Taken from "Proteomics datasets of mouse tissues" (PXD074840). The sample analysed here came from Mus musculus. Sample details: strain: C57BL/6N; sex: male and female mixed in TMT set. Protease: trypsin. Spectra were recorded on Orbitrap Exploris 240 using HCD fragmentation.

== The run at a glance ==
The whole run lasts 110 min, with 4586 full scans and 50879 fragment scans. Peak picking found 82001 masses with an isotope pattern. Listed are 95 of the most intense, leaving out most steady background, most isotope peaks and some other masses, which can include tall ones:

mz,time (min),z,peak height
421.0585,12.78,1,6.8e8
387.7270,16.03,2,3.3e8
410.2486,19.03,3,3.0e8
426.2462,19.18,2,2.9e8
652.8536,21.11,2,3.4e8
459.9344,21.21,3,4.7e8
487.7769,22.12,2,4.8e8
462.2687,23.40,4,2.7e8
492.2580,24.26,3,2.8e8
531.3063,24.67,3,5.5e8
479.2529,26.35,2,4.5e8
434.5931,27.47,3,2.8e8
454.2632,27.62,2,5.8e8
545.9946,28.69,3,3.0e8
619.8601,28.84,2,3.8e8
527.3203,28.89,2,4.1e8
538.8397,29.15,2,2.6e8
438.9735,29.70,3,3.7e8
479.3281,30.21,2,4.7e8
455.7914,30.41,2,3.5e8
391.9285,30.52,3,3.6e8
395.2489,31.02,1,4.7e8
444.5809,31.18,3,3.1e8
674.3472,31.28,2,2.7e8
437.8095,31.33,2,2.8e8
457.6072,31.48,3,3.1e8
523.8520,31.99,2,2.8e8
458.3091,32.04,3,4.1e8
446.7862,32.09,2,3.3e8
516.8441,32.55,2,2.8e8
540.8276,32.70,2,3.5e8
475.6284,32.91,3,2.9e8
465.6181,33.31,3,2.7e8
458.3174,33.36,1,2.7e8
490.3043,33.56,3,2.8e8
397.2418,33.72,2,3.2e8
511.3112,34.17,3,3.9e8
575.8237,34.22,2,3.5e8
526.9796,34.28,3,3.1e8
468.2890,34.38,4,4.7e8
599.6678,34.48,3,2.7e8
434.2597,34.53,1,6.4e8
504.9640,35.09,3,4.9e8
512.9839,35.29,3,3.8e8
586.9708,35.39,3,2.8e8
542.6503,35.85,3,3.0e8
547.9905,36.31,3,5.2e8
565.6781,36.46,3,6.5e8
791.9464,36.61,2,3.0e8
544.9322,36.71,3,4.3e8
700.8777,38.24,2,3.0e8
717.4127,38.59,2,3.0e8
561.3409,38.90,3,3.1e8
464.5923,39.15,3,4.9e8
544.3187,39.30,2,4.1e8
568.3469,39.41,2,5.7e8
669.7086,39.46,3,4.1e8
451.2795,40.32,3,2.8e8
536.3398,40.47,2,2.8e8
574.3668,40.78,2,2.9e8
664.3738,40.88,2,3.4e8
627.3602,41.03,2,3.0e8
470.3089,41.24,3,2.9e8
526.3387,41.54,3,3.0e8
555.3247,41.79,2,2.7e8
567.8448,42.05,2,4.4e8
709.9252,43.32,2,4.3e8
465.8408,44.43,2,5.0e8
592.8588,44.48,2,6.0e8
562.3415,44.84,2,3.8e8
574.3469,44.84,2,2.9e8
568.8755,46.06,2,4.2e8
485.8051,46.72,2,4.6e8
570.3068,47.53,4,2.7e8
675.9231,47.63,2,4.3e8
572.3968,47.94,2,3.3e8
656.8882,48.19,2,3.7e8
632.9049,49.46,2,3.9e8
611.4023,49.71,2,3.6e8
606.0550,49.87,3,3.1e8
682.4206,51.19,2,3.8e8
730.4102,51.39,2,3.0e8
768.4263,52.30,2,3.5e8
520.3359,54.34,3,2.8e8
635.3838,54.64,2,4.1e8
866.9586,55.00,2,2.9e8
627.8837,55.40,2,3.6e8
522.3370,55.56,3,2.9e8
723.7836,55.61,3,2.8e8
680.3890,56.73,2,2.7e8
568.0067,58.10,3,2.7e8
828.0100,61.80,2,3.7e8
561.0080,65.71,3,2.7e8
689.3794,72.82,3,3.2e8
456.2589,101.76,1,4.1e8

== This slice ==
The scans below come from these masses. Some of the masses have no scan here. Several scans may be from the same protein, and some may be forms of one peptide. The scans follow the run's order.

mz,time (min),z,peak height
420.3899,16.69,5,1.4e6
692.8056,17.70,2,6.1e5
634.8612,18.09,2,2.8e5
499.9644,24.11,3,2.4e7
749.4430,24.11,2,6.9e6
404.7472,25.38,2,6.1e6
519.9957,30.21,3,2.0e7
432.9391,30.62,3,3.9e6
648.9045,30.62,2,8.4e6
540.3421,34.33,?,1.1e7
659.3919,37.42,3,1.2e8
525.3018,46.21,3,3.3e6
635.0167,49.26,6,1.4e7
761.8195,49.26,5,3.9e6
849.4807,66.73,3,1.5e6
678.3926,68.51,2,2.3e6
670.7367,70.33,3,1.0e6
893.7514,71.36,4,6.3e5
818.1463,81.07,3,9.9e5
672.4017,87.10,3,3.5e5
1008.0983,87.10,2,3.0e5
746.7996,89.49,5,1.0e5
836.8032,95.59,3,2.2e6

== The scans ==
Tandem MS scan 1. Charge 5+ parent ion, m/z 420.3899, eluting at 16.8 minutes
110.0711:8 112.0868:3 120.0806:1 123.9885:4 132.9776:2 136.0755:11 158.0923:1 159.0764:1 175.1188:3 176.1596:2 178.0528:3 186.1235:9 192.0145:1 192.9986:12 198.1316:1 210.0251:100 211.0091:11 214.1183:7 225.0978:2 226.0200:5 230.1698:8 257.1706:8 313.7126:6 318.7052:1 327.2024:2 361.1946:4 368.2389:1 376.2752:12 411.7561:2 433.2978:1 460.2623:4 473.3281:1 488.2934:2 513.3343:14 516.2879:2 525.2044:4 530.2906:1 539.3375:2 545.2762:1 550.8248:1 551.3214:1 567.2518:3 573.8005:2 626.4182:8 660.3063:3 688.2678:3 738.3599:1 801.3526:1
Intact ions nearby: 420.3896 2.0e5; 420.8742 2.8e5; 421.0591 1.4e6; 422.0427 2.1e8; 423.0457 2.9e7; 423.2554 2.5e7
Plausible peptides:
1. (tmt)-HYNGEAYEDDEHHPR (about even, 60%)
Protein: DnaJ homolog subfamily A member 1 (Dnaja1, P63037), if the peptide is right
Explained peaks:
| m/z | ion |
|---|---|
| 175.1188 | y1 |
| 530.2906 | b2 |
| 158.0923 | y1-NH3 |
| 110.0711 | H immonium |
| 112.0868 | R-NH3 immonium |
| 136.0755 | Y immonium |
| 230.1698 | intact tag |

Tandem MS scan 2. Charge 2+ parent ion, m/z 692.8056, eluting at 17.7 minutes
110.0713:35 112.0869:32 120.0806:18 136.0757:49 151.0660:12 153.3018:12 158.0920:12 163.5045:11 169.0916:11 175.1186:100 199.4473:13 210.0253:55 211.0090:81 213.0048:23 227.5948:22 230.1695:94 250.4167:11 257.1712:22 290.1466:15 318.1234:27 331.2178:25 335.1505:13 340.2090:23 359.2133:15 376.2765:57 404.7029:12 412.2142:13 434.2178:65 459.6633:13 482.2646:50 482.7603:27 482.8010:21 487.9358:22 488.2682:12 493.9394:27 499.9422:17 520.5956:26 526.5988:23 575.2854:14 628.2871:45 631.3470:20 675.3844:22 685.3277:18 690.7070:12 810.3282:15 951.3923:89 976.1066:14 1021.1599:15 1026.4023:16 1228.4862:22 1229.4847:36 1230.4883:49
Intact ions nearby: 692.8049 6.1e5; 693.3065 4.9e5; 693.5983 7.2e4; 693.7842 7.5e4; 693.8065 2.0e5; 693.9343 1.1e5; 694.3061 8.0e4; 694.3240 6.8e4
Plausible peptides:
1. (tmt)-ESEC(cam)TDVC(cam)R (almost certain, 99%)
Protein: Solute carrier organic anion transporter family member 1A1 (Slco1a1, Q9QXZ6)
Explained peaks:
| m/z | ion |
|---|---|
| 175.1186 | y1 |
| 335.1505 | y2 |
| 434.2178 | y3 |
| 810.3282 | y6 |
| 1026.4023 | y8 |
| 359.2133 | b1 |
| 575.2854 | b3 |
| 951.3923 | b6 |
| 158.0920 | y1-NH3 |
| 318.1234 | y2-NH3 |
| 331.2178 | a1 |
| 112.0869 | R-NH3 immonium |
| 230.1695 | intact tag |

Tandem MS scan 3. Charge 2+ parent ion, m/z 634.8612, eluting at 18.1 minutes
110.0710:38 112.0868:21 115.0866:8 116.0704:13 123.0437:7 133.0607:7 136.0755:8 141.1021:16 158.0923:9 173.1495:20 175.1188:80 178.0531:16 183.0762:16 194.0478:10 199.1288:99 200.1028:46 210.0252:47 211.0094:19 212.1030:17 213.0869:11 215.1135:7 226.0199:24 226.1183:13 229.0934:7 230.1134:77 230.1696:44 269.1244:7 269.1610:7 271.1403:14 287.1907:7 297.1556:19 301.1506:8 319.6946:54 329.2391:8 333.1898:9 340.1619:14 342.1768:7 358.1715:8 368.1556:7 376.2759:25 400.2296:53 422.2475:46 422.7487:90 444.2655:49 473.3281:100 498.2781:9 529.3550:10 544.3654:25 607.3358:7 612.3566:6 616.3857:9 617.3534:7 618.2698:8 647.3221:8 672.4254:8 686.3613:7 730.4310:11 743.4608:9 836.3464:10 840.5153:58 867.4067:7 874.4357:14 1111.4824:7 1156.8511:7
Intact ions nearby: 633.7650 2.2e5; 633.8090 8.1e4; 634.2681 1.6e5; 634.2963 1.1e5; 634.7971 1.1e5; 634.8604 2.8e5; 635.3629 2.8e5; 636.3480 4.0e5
Plausible peptides:
1. AQASAPAQAPK(tmt) (almost certain, 99%)
Protein: Large ribosomal subunit protein eL29 (Rpl29, P47915)
Explained peaks:
| m/z | ion |
|---|---|
| 376.2759 | y1 |
| 473.3281 | y2 |
| 544.3654 | y3 |
| 672.4254 | y4 |
| 743.4608 | y5 |
| 840.5153 | y6 |
| 200.1028 | b2 |
| 271.1403 | b3 |
| 358.1715 | b4 |
| 183.0762 | b2-NH3 |
| 340.1619 | b4-H2O |
| 212.1030 | internal ASA-H2O |
| 230.1134 | internal ASA |
| 297.1556 | internal PAQ |
| 230.1696 | intact tag |

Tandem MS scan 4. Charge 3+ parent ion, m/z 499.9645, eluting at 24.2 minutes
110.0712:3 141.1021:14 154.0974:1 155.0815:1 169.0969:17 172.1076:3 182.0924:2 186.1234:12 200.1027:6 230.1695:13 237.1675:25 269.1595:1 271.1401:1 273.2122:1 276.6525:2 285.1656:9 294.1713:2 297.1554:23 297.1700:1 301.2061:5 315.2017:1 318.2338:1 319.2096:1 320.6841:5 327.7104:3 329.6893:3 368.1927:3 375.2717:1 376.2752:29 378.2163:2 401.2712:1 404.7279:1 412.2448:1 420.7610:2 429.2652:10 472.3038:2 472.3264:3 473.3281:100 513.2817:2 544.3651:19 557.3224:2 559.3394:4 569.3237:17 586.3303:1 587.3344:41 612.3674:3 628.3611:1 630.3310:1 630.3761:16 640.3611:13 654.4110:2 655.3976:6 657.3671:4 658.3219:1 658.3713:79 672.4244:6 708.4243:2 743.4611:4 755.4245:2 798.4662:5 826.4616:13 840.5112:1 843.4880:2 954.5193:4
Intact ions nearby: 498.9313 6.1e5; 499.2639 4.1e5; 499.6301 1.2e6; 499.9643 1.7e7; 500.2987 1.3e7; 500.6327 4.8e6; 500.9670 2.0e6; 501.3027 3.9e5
Compared with scan 3, the neutral mass is about 229.16 Da heavier. The peaks in common include that scan's y1, y2, y3, y4, y5 and y6. Moved by the same mass: scan 3's b2 to 429.2652, b4 to 587.3344.
Plausible peptides:
1. (tmt)-AQASAPAQAPK(tmt) (almost certain, 99%)
Protein: Large ribosomal subunit protein eL29 (Rpl29, P47915)
Explained peaks:
| m/z | ion |
|---|---|
| 376.2752 | y1 |
| 473.3281 | y2 |
| 237.1675 | y2++ |
| 544.3651 | y3 |
| 672.4244 | y4 |
| 743.4611 | y5 |
| 840.5112 | y6 |
| 420.7610 | y6++ |
| 301.2061 | b1 |
| 429.2652 | b2 |
| 587.3344 | b4 |
| 658.3713 | b5 |
| 755.4245 | b6 |
| 826.4616 | b7 |
| 954.5193 | b8 |
| 654.4110 | y4-H2O |
| 655.3976 | y4-NH3 |
| 569.3237 | b4-H2O |
| 640.3611 | b5-H2O |
| 273.2122 | a1 |
| 401.2712 | a2 |
| 472.3038 | a3 |
| 559.3394 | a4 |
| 630.3761 | a5 |
| 798.4662 | a7 |
| 141.1021 | internal AP-CO |
| 169.0969 | internal AP |
| 172.1076 | internal QA-CO |
| 200.1027 | internal QA |
| 271.1401 | internal AQA |
| 297.1554 | internal PAQ |
| 368.1927 | internal APAQ |
| 230.1695 | intact tag |

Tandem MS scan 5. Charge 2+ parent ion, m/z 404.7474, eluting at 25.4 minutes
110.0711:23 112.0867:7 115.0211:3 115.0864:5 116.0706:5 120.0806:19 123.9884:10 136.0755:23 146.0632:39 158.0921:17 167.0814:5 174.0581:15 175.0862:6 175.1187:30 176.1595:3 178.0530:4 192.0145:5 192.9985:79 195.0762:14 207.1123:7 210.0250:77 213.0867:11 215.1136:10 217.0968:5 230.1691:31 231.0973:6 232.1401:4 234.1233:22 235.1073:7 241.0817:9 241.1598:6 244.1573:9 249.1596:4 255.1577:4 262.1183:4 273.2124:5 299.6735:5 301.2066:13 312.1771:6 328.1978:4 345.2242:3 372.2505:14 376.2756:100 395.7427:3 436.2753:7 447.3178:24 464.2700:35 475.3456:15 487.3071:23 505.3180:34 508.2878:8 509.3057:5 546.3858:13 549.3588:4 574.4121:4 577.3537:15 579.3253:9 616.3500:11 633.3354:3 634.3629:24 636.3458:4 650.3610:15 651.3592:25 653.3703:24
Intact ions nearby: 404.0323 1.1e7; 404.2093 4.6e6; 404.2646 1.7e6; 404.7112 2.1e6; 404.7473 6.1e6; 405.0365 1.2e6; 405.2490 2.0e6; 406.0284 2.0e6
Plausible peptides: not identified

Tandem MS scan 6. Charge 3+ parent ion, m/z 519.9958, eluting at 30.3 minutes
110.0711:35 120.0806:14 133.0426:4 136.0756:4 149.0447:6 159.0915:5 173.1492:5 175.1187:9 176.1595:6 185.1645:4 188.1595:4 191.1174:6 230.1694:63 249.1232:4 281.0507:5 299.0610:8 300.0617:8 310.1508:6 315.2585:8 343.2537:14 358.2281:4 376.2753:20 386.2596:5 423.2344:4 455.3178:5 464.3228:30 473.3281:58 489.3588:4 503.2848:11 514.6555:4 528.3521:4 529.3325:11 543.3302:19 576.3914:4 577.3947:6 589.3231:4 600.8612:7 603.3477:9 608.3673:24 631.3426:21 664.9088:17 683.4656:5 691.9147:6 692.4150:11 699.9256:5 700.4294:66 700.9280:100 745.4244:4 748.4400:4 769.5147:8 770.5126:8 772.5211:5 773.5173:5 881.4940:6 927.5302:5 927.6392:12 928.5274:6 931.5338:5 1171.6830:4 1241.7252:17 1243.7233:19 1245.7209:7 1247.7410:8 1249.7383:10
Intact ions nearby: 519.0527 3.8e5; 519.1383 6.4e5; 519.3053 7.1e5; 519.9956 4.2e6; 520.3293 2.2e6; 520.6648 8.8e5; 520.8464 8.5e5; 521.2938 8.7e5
Plausible peptides:
1. (tmt)-LC(cam)QPK(tmt)PK(tmt) (almost certain, 99%)
Protein: Large ribosomal subunit protein eL29 (Rpl29, P47915)
Explained peaks:
| m/z | ion |
|---|---|
| 376.2753 | y1 |
| 473.3281 | y2 |
| 927.6392 | y4 |
| 464.3228 | y4++ |
| 528.3521 | y5++ |
| 608.3673 | y6++ |
| 343.2537 | b1 |
| 503.2848 | b2 |
| 631.3426 | b3 |
| 543.3302 | b5++ |
| 455.3178 | y2-H2O |
| 315.2585 | a1 |
| 603.3477 | a3 |
| 133.0426 | C(cam) immonium |
| 230.1694 | intact tag |

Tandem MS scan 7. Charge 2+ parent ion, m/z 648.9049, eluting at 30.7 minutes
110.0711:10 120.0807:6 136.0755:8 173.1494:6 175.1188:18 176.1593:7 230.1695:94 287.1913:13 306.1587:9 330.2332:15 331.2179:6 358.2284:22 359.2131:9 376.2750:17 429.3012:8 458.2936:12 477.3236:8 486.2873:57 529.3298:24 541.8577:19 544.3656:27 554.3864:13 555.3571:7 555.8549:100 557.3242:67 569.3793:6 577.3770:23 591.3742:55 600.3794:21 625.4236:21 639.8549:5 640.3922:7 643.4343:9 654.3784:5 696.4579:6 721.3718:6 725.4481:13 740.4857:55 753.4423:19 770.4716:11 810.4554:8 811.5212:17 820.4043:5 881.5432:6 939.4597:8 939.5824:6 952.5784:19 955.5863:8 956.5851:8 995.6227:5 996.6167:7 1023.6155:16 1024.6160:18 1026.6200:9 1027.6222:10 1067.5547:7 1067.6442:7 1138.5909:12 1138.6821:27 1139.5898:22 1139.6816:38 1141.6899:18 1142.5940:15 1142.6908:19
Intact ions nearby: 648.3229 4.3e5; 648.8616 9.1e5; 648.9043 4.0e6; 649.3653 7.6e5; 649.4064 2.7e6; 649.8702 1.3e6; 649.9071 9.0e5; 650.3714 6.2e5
Plausible peptides:
1. (tmt)-GAQAPVK(tmt)AP (almost certain, 99%)
Protein: Large ribosomal subunit protein eL29 (Rpl29, P47915)
Explained peaks:
| m/z | ion |
|---|---|
| 544.3656 | y3 |
| 643.4343 | y4 |
| 740.4857 | y5 |
| 811.5212 | y6 |
| 939.5824 | y7 |
| 287.1913 | b1 |
| 358.2284 | b2 |
| 486.2873 | b3 |
| 557.3242 | b4 |
| 654.3784 | b5 |
| 753.4423 | b6 |
| 555.8549 | b7++ |
| 591.3742 | b8++ |
| 625.4236 | y4-H2O |
| 330.2332 | a2 |
| 458.2936 | a3 |
| 529.3298 | a4 |
| 725.4481 | a6 |
| 640.3922 | precursor-NH3++ |
| 429.3012 | internal K(tmt)A |
| 554.3864 | internal PVK(tmt) |
| 230.1695 | intact tag |

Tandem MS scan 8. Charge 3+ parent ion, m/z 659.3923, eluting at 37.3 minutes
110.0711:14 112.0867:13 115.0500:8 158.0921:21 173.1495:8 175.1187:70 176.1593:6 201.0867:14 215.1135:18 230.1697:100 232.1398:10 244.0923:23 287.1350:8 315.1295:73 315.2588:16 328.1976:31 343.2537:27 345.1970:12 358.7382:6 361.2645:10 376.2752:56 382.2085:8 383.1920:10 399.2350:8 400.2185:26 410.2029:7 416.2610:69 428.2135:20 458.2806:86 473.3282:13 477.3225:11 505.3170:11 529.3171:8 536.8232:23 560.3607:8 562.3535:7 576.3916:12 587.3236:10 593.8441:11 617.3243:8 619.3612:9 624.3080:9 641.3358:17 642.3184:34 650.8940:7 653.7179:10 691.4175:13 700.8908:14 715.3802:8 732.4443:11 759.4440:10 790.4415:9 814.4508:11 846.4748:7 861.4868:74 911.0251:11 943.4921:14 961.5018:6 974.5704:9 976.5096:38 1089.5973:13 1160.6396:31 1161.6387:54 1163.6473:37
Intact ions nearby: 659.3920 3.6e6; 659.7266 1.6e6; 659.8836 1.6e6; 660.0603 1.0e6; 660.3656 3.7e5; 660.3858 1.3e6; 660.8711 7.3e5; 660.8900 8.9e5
Plausible peptides:
1. (tmt)-K(tmt)ELQDNVDVTK(tmt) (highly likely, 90%)
Protein: Solute carrier organic anion transporter family member 1A1 (Slco1a1, Q9QXZ6)
Explained peaks:
| m/z | ion |
|---|---|
| 376.2752 | y1 |
| 477.3225 | y2 |
| 576.3916 | y3 |
| 691.4175 | y4 |
| 358.7382 | b2++ |
| 536.8232 | b5++ |
| 593.8441 | b6++ |
| 700.8908 | b8++ |
| 653.7179 | precursor-NH3+++ |
| 230.1697 | intact tag |

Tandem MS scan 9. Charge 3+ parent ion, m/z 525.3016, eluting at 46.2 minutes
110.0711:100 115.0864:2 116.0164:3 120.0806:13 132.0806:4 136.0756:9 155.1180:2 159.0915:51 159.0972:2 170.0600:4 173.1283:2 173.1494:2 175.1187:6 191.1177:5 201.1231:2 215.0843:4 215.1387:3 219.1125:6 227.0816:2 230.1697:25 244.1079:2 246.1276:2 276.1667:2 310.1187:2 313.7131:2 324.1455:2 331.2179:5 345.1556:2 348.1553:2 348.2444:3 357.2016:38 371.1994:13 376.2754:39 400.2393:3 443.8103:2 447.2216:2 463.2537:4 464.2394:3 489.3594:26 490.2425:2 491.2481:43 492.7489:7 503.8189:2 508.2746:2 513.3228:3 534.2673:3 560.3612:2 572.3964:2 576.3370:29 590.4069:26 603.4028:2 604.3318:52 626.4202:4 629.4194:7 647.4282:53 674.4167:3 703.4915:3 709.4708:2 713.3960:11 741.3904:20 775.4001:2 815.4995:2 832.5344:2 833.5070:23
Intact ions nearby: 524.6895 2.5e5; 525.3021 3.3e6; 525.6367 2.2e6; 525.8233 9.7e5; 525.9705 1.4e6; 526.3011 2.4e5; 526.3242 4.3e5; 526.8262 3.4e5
Plausible peptides:
1. (tmt)-TC(cam)LHWGTLK(tmt) (almost certain, 99%)
Protein: Solute carrier organic anion transporter family member 1A1 (Slco1a1, Q9QXZ6) (or a close relative)
Explained peaks:
| m/z | ion |
|---|---|
| 376.2754 | y1 |
| 489.3594 | y2 |
| 590.4069 | y3 |
| 647.4282 | y4 |
| 833.5070 | y5 |
| 331.2179 | b1 |
| 491.2481 | b2 |
| 604.3318 | b3 |
| 741.3904 | b4 |
| 371.1994 | b4++ |
| 464.2394 | b5++ |
| 492.7489 | b6++ |
| 572.3964 | y3-H2O |
| 629.4194 | y4-H2O |
| 815.4995 | y5-H2O |
| 534.2673 | b7-H2O++ |
| 463.2537 | a2 |
| 576.3370 | a3 |
| 713.3960 | a4 |
| 215.1387 | internal TL |
| 244.1079 | internal WG |
| 324.1455 | internal HW |
| 345.1556 | internal WGT |
| 110.0711 | H immonium |
| 159.0915 | W immonium |
| 230.1697 | intact tag |

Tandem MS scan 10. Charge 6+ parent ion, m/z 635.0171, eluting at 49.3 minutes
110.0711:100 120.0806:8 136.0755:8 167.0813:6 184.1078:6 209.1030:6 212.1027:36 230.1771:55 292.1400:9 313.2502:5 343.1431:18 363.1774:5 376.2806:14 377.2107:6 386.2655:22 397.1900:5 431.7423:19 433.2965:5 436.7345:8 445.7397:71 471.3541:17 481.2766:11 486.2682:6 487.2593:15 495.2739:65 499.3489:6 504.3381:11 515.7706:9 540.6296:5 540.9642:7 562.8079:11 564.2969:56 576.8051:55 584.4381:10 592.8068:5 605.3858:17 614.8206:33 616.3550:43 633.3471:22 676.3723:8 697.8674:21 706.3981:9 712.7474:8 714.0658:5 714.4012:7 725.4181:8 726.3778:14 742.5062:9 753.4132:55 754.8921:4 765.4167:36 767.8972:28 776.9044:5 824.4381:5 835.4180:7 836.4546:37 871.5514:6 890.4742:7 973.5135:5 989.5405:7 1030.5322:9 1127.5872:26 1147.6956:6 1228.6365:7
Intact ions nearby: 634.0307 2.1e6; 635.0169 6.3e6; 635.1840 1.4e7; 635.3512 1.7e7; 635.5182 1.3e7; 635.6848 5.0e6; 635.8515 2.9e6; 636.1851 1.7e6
Plausible peptides:
1. (tmt)-ALSDHHVYLEGTLLK(tmt)PNMVTPGHAC(cam)TQK(tmt) (almost certain, 99%)
Protein: Fructose-bisphosphate aldolase A (Aldoa, P05064)
Explained peaks:
| m/z | ion |
|---|---|
| 376.2806 | y1 |
| 504.3381 | y2 |
| 605.3858 | y3 |
| 765.4167 | y4 |
| 836.4546 | y5 |
| 973.5135 | y6 |
| 487.2593 | y6++ |
| 1030.5322 | y7 |
| 515.7706 | y7++ |
| 1127.5872 | y8 |
| 564.2969 | y8++ |
| 1228.6365 | y9 |
| 614.8206 | y9++ |
| 835.4180 | y13++ |
| 676.3723 | y14+++ |
| 714.0658 | y15+++ |
| 616.3550 | b4 |
| 753.4132 | b5 |
| 377.2107 | b5++ |
| 890.4742 | b6 |
| 445.7397 | b6++ |
| 989.5405 | b7 |
| 495.2739 | b7++ |
| 576.8051 | b8++ |
| 633.3471 | b9++ |
| 697.8674 | b10++ |
| 726.3778 | b11++ |
| 776.9044 | b12++ |
| 712.7474 | b15+++ |
| 436.7345 | b6-H2O++ |
| 486.2682 | b7-H2O++ |
| 767.8972 | b12-H2O++ |
| 824.4381 | b13-H2O++ |
| 725.4181 | a5 |
| 184.1078 | internal PN-CO |
| 209.1030 | internal HA |
| 212.1027 | internal PN |
| 292.1400 | internal PGH |
| 343.1431 | internal PNM |
| 363.1774 | internal PGHA |
| 471.3541 | internal LK(tmt) |
| 584.4381 | internal LLK(tmt) |
| 110.0711 | H immonium |
| 136.0755 | Y immonium |
| 714.4012 | y15+++ 13C |

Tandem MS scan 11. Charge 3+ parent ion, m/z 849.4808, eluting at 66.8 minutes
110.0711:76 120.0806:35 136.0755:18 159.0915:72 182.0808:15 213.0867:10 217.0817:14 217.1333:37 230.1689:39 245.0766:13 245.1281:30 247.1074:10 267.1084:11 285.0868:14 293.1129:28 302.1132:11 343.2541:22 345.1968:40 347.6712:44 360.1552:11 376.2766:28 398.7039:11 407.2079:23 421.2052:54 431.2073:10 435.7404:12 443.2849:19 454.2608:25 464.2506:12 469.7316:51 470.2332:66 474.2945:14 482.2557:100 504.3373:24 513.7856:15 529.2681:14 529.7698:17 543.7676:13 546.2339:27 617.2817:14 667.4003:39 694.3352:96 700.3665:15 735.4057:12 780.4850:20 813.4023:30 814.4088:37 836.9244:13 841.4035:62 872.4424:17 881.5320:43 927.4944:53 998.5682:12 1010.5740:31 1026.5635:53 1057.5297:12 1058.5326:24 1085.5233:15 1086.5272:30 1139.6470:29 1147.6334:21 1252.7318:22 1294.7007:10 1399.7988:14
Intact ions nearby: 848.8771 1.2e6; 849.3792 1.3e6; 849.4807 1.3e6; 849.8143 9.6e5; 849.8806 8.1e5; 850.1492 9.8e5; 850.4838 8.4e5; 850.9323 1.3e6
Plausible peptides:
1. (tmt)-VNPC(cam)IGGVILFHETLYQK(tmt) (almost certain, 99%)
Protein: Fructose-bisphosphate aldolase A (Aldoa, P05064)
Explained peaks:
| m/z | ion |
|---|---|
| 376.2766 | y1 |
| 504.3373 | y2 |
| 667.4003 | y3 |
| 780.4850 | y4 |
| 881.5320 | y5 |
| 1010.5740 | y6 |
| 1147.6334 | y7 |
| 1294.7007 | y8 |
| 443.2849 | b2 |
| 700.3665 | b4 |
| 927.4944 | b7 |
| 1026.5635 | b8 |
| 1139.6470 | b9 |
| 1252.7318 | b10 |
| 1399.7988 | b11 |
| 998.5682 | a8 |
| 110.0711 | H immonium |
| 120.0806 | F immonium |
| 136.0755 | Y immonium |
| 230.1689 | intact tag |

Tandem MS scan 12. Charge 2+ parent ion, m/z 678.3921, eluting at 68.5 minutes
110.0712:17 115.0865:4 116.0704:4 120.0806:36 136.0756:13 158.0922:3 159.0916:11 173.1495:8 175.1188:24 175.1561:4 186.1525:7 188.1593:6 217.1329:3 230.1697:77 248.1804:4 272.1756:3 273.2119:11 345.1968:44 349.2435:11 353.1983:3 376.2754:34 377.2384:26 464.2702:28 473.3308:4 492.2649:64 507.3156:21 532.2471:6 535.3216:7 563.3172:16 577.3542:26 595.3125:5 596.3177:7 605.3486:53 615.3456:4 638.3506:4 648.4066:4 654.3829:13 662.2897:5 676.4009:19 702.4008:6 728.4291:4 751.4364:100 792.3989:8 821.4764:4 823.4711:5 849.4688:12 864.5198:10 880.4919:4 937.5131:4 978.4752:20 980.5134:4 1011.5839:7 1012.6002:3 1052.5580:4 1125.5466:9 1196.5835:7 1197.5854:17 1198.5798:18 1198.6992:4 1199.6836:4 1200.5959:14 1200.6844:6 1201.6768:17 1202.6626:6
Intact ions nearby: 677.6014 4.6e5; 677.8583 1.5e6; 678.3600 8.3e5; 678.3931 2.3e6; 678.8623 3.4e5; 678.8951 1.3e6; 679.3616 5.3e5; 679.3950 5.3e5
Plausible peptides:
1. (tmt)-DFLPFMK(tmt) (almost certain, 99%)
Protein: Solute carrier organic anion transporter family member 1A1 (Slco1a1, Q9QXZ6) (or a close relative)
Explained peaks:
| m/z | ion |
|---|---|
| 376.2754 | y1 |
| 507.3156 | y2 |
| 654.3829 | y3 |
| 751.4364 | y4 |
| 864.5198 | y5 |
| 1011.5839 | y6 |
| 345.1968 | b1 |
| 492.2649 | b2 |
| 605.3486 | b3 |
| 702.4008 | b4 |
| 849.4688 | b5 |
| 980.5134 | b6 |
| 464.2702 | a2 |
| 577.3542 | a3 |
| 821.4764 | a5 |
| 120.0806 | F immonium |
| 230.1697 | intact tag |
Likely co-fragmented peptide: (tmt)-FWLFGGNER (2+), giving y1 175.1188, y5 532.2471, b2 563.3172, b3 676.4009, y7 792.3989, b4 823.4711, b5 880.4919, b6 937.5131, y8 978.4752

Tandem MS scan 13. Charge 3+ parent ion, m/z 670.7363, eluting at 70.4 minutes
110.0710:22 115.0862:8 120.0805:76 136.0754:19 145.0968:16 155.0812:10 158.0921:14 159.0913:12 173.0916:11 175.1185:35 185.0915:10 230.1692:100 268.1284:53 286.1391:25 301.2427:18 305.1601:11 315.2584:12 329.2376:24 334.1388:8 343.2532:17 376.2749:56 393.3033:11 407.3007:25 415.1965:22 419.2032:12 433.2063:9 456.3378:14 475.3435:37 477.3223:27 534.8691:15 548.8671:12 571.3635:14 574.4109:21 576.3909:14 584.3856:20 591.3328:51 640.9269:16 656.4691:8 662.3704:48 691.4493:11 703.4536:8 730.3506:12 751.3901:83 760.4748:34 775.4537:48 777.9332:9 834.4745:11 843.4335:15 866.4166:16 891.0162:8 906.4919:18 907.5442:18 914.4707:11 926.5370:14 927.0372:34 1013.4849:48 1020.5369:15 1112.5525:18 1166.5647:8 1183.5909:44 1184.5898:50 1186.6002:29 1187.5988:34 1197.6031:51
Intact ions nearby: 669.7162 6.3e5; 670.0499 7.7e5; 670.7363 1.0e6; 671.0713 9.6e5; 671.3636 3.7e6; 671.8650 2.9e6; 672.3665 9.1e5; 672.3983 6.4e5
Plausible peptides:
1. (tmt)-LLK(tmt)PWALTFSYGR (almost certain, 99%)
Protein: Fructose-bisphosphate aldolase A (Aldoa, P05064)
Explained peaks:
| m/z | ion |
|---|---|
| 175.1185 | y1 |
| 730.3506 | y6 |
| 843.4335 | y7 |
| 914.4707 | y8 |
| 1197.6031 | y10 |
| 777.9332 | y11++ |
| 834.4745 | y12++ |
| 343.2532 | b1 |
| 456.3378 | b2 |
| 407.3007 | b3++ |
| 548.8671 | b5++ |
| 584.3856 | b6++ |
| 640.9269 | b7++ |
| 691.4493 | b8++ |
| 158.0921 | y1-NH3 |
| 315.2584 | a1 |
| 120.0805 | F immonium |
| 136.0754 | Y immonium |
| 159.0913 | W immonium |
| 230.1692 | intact tag |

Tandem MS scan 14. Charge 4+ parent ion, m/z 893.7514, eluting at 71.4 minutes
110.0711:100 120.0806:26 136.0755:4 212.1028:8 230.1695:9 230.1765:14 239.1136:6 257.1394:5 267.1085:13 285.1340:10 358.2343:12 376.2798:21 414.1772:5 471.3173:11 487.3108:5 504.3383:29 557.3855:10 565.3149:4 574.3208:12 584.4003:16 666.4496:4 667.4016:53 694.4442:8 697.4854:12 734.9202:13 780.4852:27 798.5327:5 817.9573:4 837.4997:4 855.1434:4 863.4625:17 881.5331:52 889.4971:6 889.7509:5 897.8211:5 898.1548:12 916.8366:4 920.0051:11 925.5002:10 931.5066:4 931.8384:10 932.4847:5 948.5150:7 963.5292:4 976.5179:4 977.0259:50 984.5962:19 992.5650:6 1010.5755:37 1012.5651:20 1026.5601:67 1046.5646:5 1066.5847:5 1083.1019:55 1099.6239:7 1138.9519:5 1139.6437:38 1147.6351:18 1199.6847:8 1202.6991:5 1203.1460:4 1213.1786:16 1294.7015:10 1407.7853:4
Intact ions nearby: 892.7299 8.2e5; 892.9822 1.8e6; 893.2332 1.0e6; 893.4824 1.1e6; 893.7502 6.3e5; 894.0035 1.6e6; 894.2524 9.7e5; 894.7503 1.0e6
Relative to scan 11, the neutral mass is about 1025.56 Da heavier. The peaks in common include that scan's y1, y2, y3, y4, y5, y6, y7 and y8.
Plausible peptides:
1. (tmt)-QLLLTADDRVNPC(cam)IGGVILFHETLYQK(tmt) (almost certain, 99%)
Protein: Fructose-bisphosphate aldolase A (Aldoa, P05064)
Explained peaks:
| m/z | ion |
|---|---|
| 376.2798 | y1 |
| 504.3383 | y2 |
| 667.4016 | y3 |
| 780.4852 | y4 |
| 881.5331 | y5 |
| 1010.5755 | y6 |
| 1147.6351 | y7 |
| 574.3208 | y7++ |
| 1294.7015 | y8 |
| 1407.7853 | y9 |
| 925.5002 | y22+++ |
| 358.2343 | b1 |
| 471.3173 | b2 |
| 584.4003 | b3 |
| 697.4854 | b4 |
| 798.5327 | b5 |
| 984.5962 | b7 |
| 1099.6239 | b8 |
| 734.9202 | b11++ |
| 863.4625 | b13++ |
| 920.0051 | b14++ |
| 948.5150 | b15++ |
| 977.0259 | b16++ |
| 1026.5601 | b17++ |
| 1083.1019 | b18++ |
| 1139.6437 | b19++ |
| 1213.1786 | b20++ |
| 897.8211 | b22+++ |
| 931.5066 | b23+++ |
| 487.3108 | y2-NH3 |
| 992.5650 | y6-H2O |
| 565.3149 | y7-H2O++ |
| 889.4971 | precursor-NH3++++ |
| 212.1028 | internal NP |
| 239.1136 | internal HE-CO |
| 257.1394 | internal FH-CO |
| 267.1085 | internal HE |
| 285.1340 | internal FH |
| 414.1772 | internal FHE |
| 110.0711 | H immonium |
| 120.0806 | F immonium |
| 136.0755 | Y immonium |
| 230.1695 | intact tag |
| 889.7509 | precursor-NH3++++ 13C |
| 898.1548 | b22+++ 13C |
| 931.8384 | b23+++ 13C |

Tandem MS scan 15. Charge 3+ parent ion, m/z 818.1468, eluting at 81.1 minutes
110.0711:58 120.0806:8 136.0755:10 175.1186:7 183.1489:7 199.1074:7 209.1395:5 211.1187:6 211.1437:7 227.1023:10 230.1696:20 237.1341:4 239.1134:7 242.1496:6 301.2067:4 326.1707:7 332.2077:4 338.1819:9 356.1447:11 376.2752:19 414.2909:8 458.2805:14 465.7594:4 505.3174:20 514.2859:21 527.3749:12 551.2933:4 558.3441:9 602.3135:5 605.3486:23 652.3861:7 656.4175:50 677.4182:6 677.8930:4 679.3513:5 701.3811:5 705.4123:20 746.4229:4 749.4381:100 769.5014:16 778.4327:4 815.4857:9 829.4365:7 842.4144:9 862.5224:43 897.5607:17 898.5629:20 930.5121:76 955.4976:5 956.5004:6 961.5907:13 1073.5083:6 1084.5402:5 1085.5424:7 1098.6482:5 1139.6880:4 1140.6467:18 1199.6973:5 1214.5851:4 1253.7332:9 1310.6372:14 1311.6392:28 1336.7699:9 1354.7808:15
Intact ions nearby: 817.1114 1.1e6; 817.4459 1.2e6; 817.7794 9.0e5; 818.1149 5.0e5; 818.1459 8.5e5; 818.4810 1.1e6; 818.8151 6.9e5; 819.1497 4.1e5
Plausible peptides: unassigned
Some peaks fit a peptide that may have been co-isolated: (tmt)-ALLELQLEPEELYQTFQR (3+), giving y1 175.1186, b2 414.2909, b3 527.3749, y4 551.2933, b4 656.4175, y5 679.3513, b5 769.5014, y6 842.4144, b6 897.5607, y7 955.4976, y8 1084.5402, b8 1139.6880, y10 1310.6372

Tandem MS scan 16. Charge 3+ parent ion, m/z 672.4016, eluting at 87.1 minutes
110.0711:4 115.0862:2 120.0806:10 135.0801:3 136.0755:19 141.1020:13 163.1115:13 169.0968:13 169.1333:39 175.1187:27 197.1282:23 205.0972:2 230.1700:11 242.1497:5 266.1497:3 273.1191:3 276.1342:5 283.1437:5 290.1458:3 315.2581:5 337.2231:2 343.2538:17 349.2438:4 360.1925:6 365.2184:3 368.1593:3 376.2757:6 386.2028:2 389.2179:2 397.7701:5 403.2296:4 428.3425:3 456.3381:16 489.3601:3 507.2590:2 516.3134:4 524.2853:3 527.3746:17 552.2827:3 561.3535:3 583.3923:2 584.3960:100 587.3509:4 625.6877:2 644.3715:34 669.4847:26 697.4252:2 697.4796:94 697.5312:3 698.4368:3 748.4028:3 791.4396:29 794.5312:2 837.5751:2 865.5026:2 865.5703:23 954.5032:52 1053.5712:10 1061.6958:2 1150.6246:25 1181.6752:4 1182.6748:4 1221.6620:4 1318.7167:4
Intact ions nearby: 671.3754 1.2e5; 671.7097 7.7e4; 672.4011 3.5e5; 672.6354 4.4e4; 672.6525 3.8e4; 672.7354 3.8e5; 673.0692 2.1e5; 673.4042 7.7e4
Plausible peptides:
1. (tmt)-LLAGIPAPVYFGALIDR (almost certain, 99%)
Protein: Solute carrier organic anion transporter family member 1A1 (Slco1a1, Q9QXZ6)
Explained peaks:
| m/z | ion |
|---|---|
| 175.1187 | y1 |
| 290.1458 | y2 |
| 403.2296 | y3 |
| 516.3134 | y4 |
| 587.3509 | y5 |
| 644.3715 | y6 |
| 791.4396 | y7 |
| 954.5032 | y8 |
| 1053.5712 | y9 |
| 1150.6246 | y10 |
| 1221.6620 | y11 |
| 1318.7167 | y12 |
| 343.2538 | b1 |
| 456.3381 | b2 |
| 527.3746 | b3 |
| 584.3960 | b4 |
| 697.4796 | b5 |
| 794.5312 | b6 |
| 865.5703 | b7 |
| 1061.6958 | b9 |
| 273.1191 | y2-NH3 |
| 386.2028 | y3-NH3 |
| 315.2581 | a1 |
| 428.3425 | a2 |
| 669.4847 | a5 |
| 837.5751 | a7 |
| 141.1020 | internal PA-CO |
| 169.0968 | internal PA |
| 169.1333 | internal PV-CO |
| 197.1282 | internal PV |
| 205.0972 | internal FG |
| 242.1497 | internal LAG |
| 266.1497 | internal PAP |
| 276.1342 | internal FGA |
| 360.1925 | internal PVY |
| 365.2184 | internal PAPV |
| 368.1593 | internal YFG |
| 389.2179 | internal FGAL |
| 507.2590 | internal PVYF |
| 120.0806 | F immonium |
| 136.0755 | Y immonium |
| 230.1700 | intact tag |

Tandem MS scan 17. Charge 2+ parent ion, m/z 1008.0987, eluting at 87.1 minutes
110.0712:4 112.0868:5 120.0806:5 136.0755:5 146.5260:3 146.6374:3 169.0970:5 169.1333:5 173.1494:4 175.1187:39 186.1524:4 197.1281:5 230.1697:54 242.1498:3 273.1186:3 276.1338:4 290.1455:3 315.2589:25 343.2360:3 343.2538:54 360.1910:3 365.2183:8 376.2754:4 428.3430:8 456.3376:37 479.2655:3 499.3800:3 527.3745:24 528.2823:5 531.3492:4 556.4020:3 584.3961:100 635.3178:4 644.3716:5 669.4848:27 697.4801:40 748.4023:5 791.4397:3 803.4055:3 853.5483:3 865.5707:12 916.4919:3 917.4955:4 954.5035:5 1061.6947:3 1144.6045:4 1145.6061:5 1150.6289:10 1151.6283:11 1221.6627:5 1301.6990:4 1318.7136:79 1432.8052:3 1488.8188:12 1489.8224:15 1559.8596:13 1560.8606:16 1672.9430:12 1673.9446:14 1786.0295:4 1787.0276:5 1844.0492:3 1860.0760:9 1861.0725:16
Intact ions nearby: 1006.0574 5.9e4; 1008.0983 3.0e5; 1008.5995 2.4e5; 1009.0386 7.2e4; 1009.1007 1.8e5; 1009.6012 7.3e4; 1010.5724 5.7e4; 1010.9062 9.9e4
The same neutral mass as scan 16, at another charge and at about the same time. Recurring here: scan 16's y1, y2, y6, y7, y8, y10, y11 and y12.
Plausible peptides:
1. (tmt)-LLAGIPAPVYFGALIDR (almost certain, 99%)
Protein: Solute carrier organic anion transporter family member 1A1 (Slco1a1, Q9QXZ6)
Explained peaks:
| m/z | ion |
|---|---|
| 175.1187 | y1 |
| 290.1455 | y2 |
| 644.3716 | y6 |
| 791.4397 | y7 |
| 954.5035 | y8 |
| 1150.6289 | y10 |
| 1221.6627 | y11 |
| 1318.7136 | y12 |
| 1488.8188 | y14 |
| 1559.8596 | y15 |
| 1672.9430 | y16 |
| 343.2538 | b1 |
| 456.3376 | b2 |
| 527.3745 | b3 |
| 584.3961 | b4 |
| 697.4801 | b5 |
| 865.5707 | b7 |
| 1061.6947 | b9 |
| 273.1186 | y2-NH3 |
| 1301.6990 | y12-NH3 |
| 315.2589 | a1 |
| 428.3430 | a2 |
| 499.3800 | a3 |
| 556.4020 | a4 |
| 669.4848 | a5 |
| 169.0970 | internal PA |
| 169.1333 | internal PV-CO |
| 197.1281 | internal PV |
| 242.1498 | internal LAG |
| 276.1338 | internal FGA |
| 360.1910 | internal PVY |
| 365.2183 | internal PAPV |
| 528.2823 | internal PAPVY |
| 635.3178 | internal PVYFGA |
| 112.0868 | R-NH3 immonium |
| 120.0806 | F immonium |
| 136.0755 | Y immonium |
| 230.1697 | intact tag |
| 1151.6283 | y10 13C |
| 1489.8224 | y14 13C |
| 1560.8606 | y15 13C |
| 1673.9446 | y16 13C |

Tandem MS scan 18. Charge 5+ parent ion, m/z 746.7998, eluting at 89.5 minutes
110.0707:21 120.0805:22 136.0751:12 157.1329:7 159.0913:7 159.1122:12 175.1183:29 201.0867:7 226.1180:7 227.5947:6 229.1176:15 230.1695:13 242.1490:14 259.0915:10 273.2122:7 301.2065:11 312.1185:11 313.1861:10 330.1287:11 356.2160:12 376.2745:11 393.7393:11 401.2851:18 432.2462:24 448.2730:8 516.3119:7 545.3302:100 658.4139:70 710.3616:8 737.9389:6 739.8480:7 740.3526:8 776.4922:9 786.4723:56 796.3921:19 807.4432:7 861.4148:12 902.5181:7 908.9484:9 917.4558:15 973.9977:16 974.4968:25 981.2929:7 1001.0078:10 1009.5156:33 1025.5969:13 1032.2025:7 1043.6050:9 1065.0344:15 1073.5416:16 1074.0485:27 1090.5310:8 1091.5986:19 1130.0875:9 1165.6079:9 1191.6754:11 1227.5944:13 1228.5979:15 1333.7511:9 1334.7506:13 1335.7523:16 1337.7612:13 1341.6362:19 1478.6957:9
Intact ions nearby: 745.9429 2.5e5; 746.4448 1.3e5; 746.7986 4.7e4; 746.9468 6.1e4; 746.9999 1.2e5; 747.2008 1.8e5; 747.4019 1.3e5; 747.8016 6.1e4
Plausible peptides:
1. (tmt)-MALIQLGSVEEAIQALIELHNHDLGENHHLR (almost certain, 99%)
Protein: Polypyrimidine tract-binding protein 3 (Ptbp3, Q8BHD7)
Explained peaks:
| m/z | ion |
|---|---|
| 175.1183 | y1 |
| 1090.5310 | y9 |
| 1227.5944 | y10 |
| 1341.6362 | y11 |
| 1478.6957 | y12 |
| 739.8480 | y12++ |
| 796.3921 | y13++ |
| 917.4558 | y15++ |
| 973.9977 | y16++ |
| 1009.5156 | y17++ |
| 1073.5416 | y18++ |
| 1130.0875 | y19++ |
| 1165.6079 | y20++ |
| 432.2462 | b2 |
| 545.3302 | b3 |
| 658.4139 | b4 |
| 786.4723 | b5 |
| 1043.6050 | b8 |
| 908.9484 | y15-NH3++ |
| 1001.0078 | y17-NH3++ |
| 1065.0344 | y18-NH3++ |
| 1025.5969 | b8-H2O |
| 201.0867 | internal EA |
| 229.1176 | internal VE |
| 242.1490 | internal IQ |
| 259.0915 | internal EE |
| 312.1185 | internal EEA-H2O |
| 313.1861 | internal AIQ |
| 330.1287 | internal EEA |
| 356.2160 | internal LIE |
| 110.0707 | H immonium |
| 230.1695 | intact tag |
| 740.3526 | y12++ 13C |
| 974.4968 | y16++ 13C |
| 1074.0485 | y18++ 13C |
| 1228.5979 | y10 13C |

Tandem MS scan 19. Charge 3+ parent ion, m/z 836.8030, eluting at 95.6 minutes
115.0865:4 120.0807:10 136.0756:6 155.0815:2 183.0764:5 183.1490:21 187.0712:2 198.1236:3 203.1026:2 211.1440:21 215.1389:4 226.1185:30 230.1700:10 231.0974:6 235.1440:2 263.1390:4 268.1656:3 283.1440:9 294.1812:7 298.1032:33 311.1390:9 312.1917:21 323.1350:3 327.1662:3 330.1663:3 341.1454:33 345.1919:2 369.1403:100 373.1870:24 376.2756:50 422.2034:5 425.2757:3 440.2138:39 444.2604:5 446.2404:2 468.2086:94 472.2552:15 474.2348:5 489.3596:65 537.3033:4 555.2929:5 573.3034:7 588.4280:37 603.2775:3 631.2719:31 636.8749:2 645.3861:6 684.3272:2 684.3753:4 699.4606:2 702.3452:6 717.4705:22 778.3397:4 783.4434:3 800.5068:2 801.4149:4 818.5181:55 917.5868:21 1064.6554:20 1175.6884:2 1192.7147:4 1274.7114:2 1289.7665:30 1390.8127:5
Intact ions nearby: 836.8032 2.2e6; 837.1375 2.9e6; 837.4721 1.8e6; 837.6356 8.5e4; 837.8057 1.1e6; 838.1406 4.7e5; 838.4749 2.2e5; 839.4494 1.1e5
Plausible peptides: no confident match

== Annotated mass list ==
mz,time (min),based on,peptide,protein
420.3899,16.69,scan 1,(tmt)-HYNGEAYEDDEHHPR (uncertain),"Dnaja1, if the peptide is right"
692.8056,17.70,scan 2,(tmt)-ESEC(cam)TDVC(cam)R,Slco1a1
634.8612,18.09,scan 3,AQASAPAQAPK(tmt),Rpl29
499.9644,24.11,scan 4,(tmt)-AQASAPAQAPK(tmt),Rpl29
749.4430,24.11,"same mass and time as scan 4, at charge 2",(tmt)-AQASAPAQAPK(tmt),Rpl29
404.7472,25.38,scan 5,unknown,-
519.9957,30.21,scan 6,(tmt)-LC(cam)QPK(tmt)PK(tmt),Rpl29
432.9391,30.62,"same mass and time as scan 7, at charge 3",(tmt)-GAQAPVK(tmt)AP,Rpl29
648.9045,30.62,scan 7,(tmt)-GAQAPVK(tmt)AP,Rpl29
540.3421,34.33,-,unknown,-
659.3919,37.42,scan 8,(tmt)-K(tmt)ELQDNVDVTK(tmt),Slco1a1
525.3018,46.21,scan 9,(tmt)-TC(cam)LHWGTLK(tmt),Slco1a1 (or a close relative)
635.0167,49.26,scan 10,(tmt)-ALSDHHVYLEGTLLK(tmt)PNMVTPGHAC(cam)TQK(tmt),Aldoa
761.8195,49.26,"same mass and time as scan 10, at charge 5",(tmt)-ALSDHHVYLEGTLLK(tmt)PNMVTPGHAC(cam)TQK(tmt),Aldoa
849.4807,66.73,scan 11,(tmt)-VNPC(cam)IGGVILFHETLYQK(tmt),Aldoa
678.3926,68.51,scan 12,(tmt)-DFLPFMK(tmt),Slco1a1 (or a close relative)
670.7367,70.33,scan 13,(tmt)-LLK(tmt)PWALTFSYGR,Aldoa
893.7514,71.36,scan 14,(tmt)-QLLLTADDRVNPC(cam)IGGVILFHETLYQK(tmt),Aldoa
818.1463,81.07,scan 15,unknown,-
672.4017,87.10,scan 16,(tmt)-LLAGIPAPVYFGALIDR,Slco1a1
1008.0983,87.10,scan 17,(tmt)-LLAGIPAPVYFGALIDR,Slco1a1
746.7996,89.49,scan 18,(tmt)-MALIQLGSVEEAIQALIELHNHDLGENHHLR,Ptbp3
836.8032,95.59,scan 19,unknown,-

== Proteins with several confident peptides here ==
- Scans 2, 8, 9, 12, 16 and 17: 5 peptides of Solute carrier organic anion transporter family member 1A1 (Slco1a1, Q9QXZ6). These scans cover residues 273-283, 304-310, 557-582 and 648-656 of its 670 residues. 2 of the peptides could also come from a close relative.
- Scans 3, 4, 6 and 7: 3 peptides of Large ribosomal subunit protein eL29 (Rpl29, P47915). These scans cover residues 116-122, 135-145 and 152-160 of its 160 residues.
- Scans 10, 11, 13 and 14: 4 peptides of Fructose-bisphosphate aldolase A (Aldoa, P05064). These scans cover residues 61-87, 216-243 and 292-304 of its 364 residues.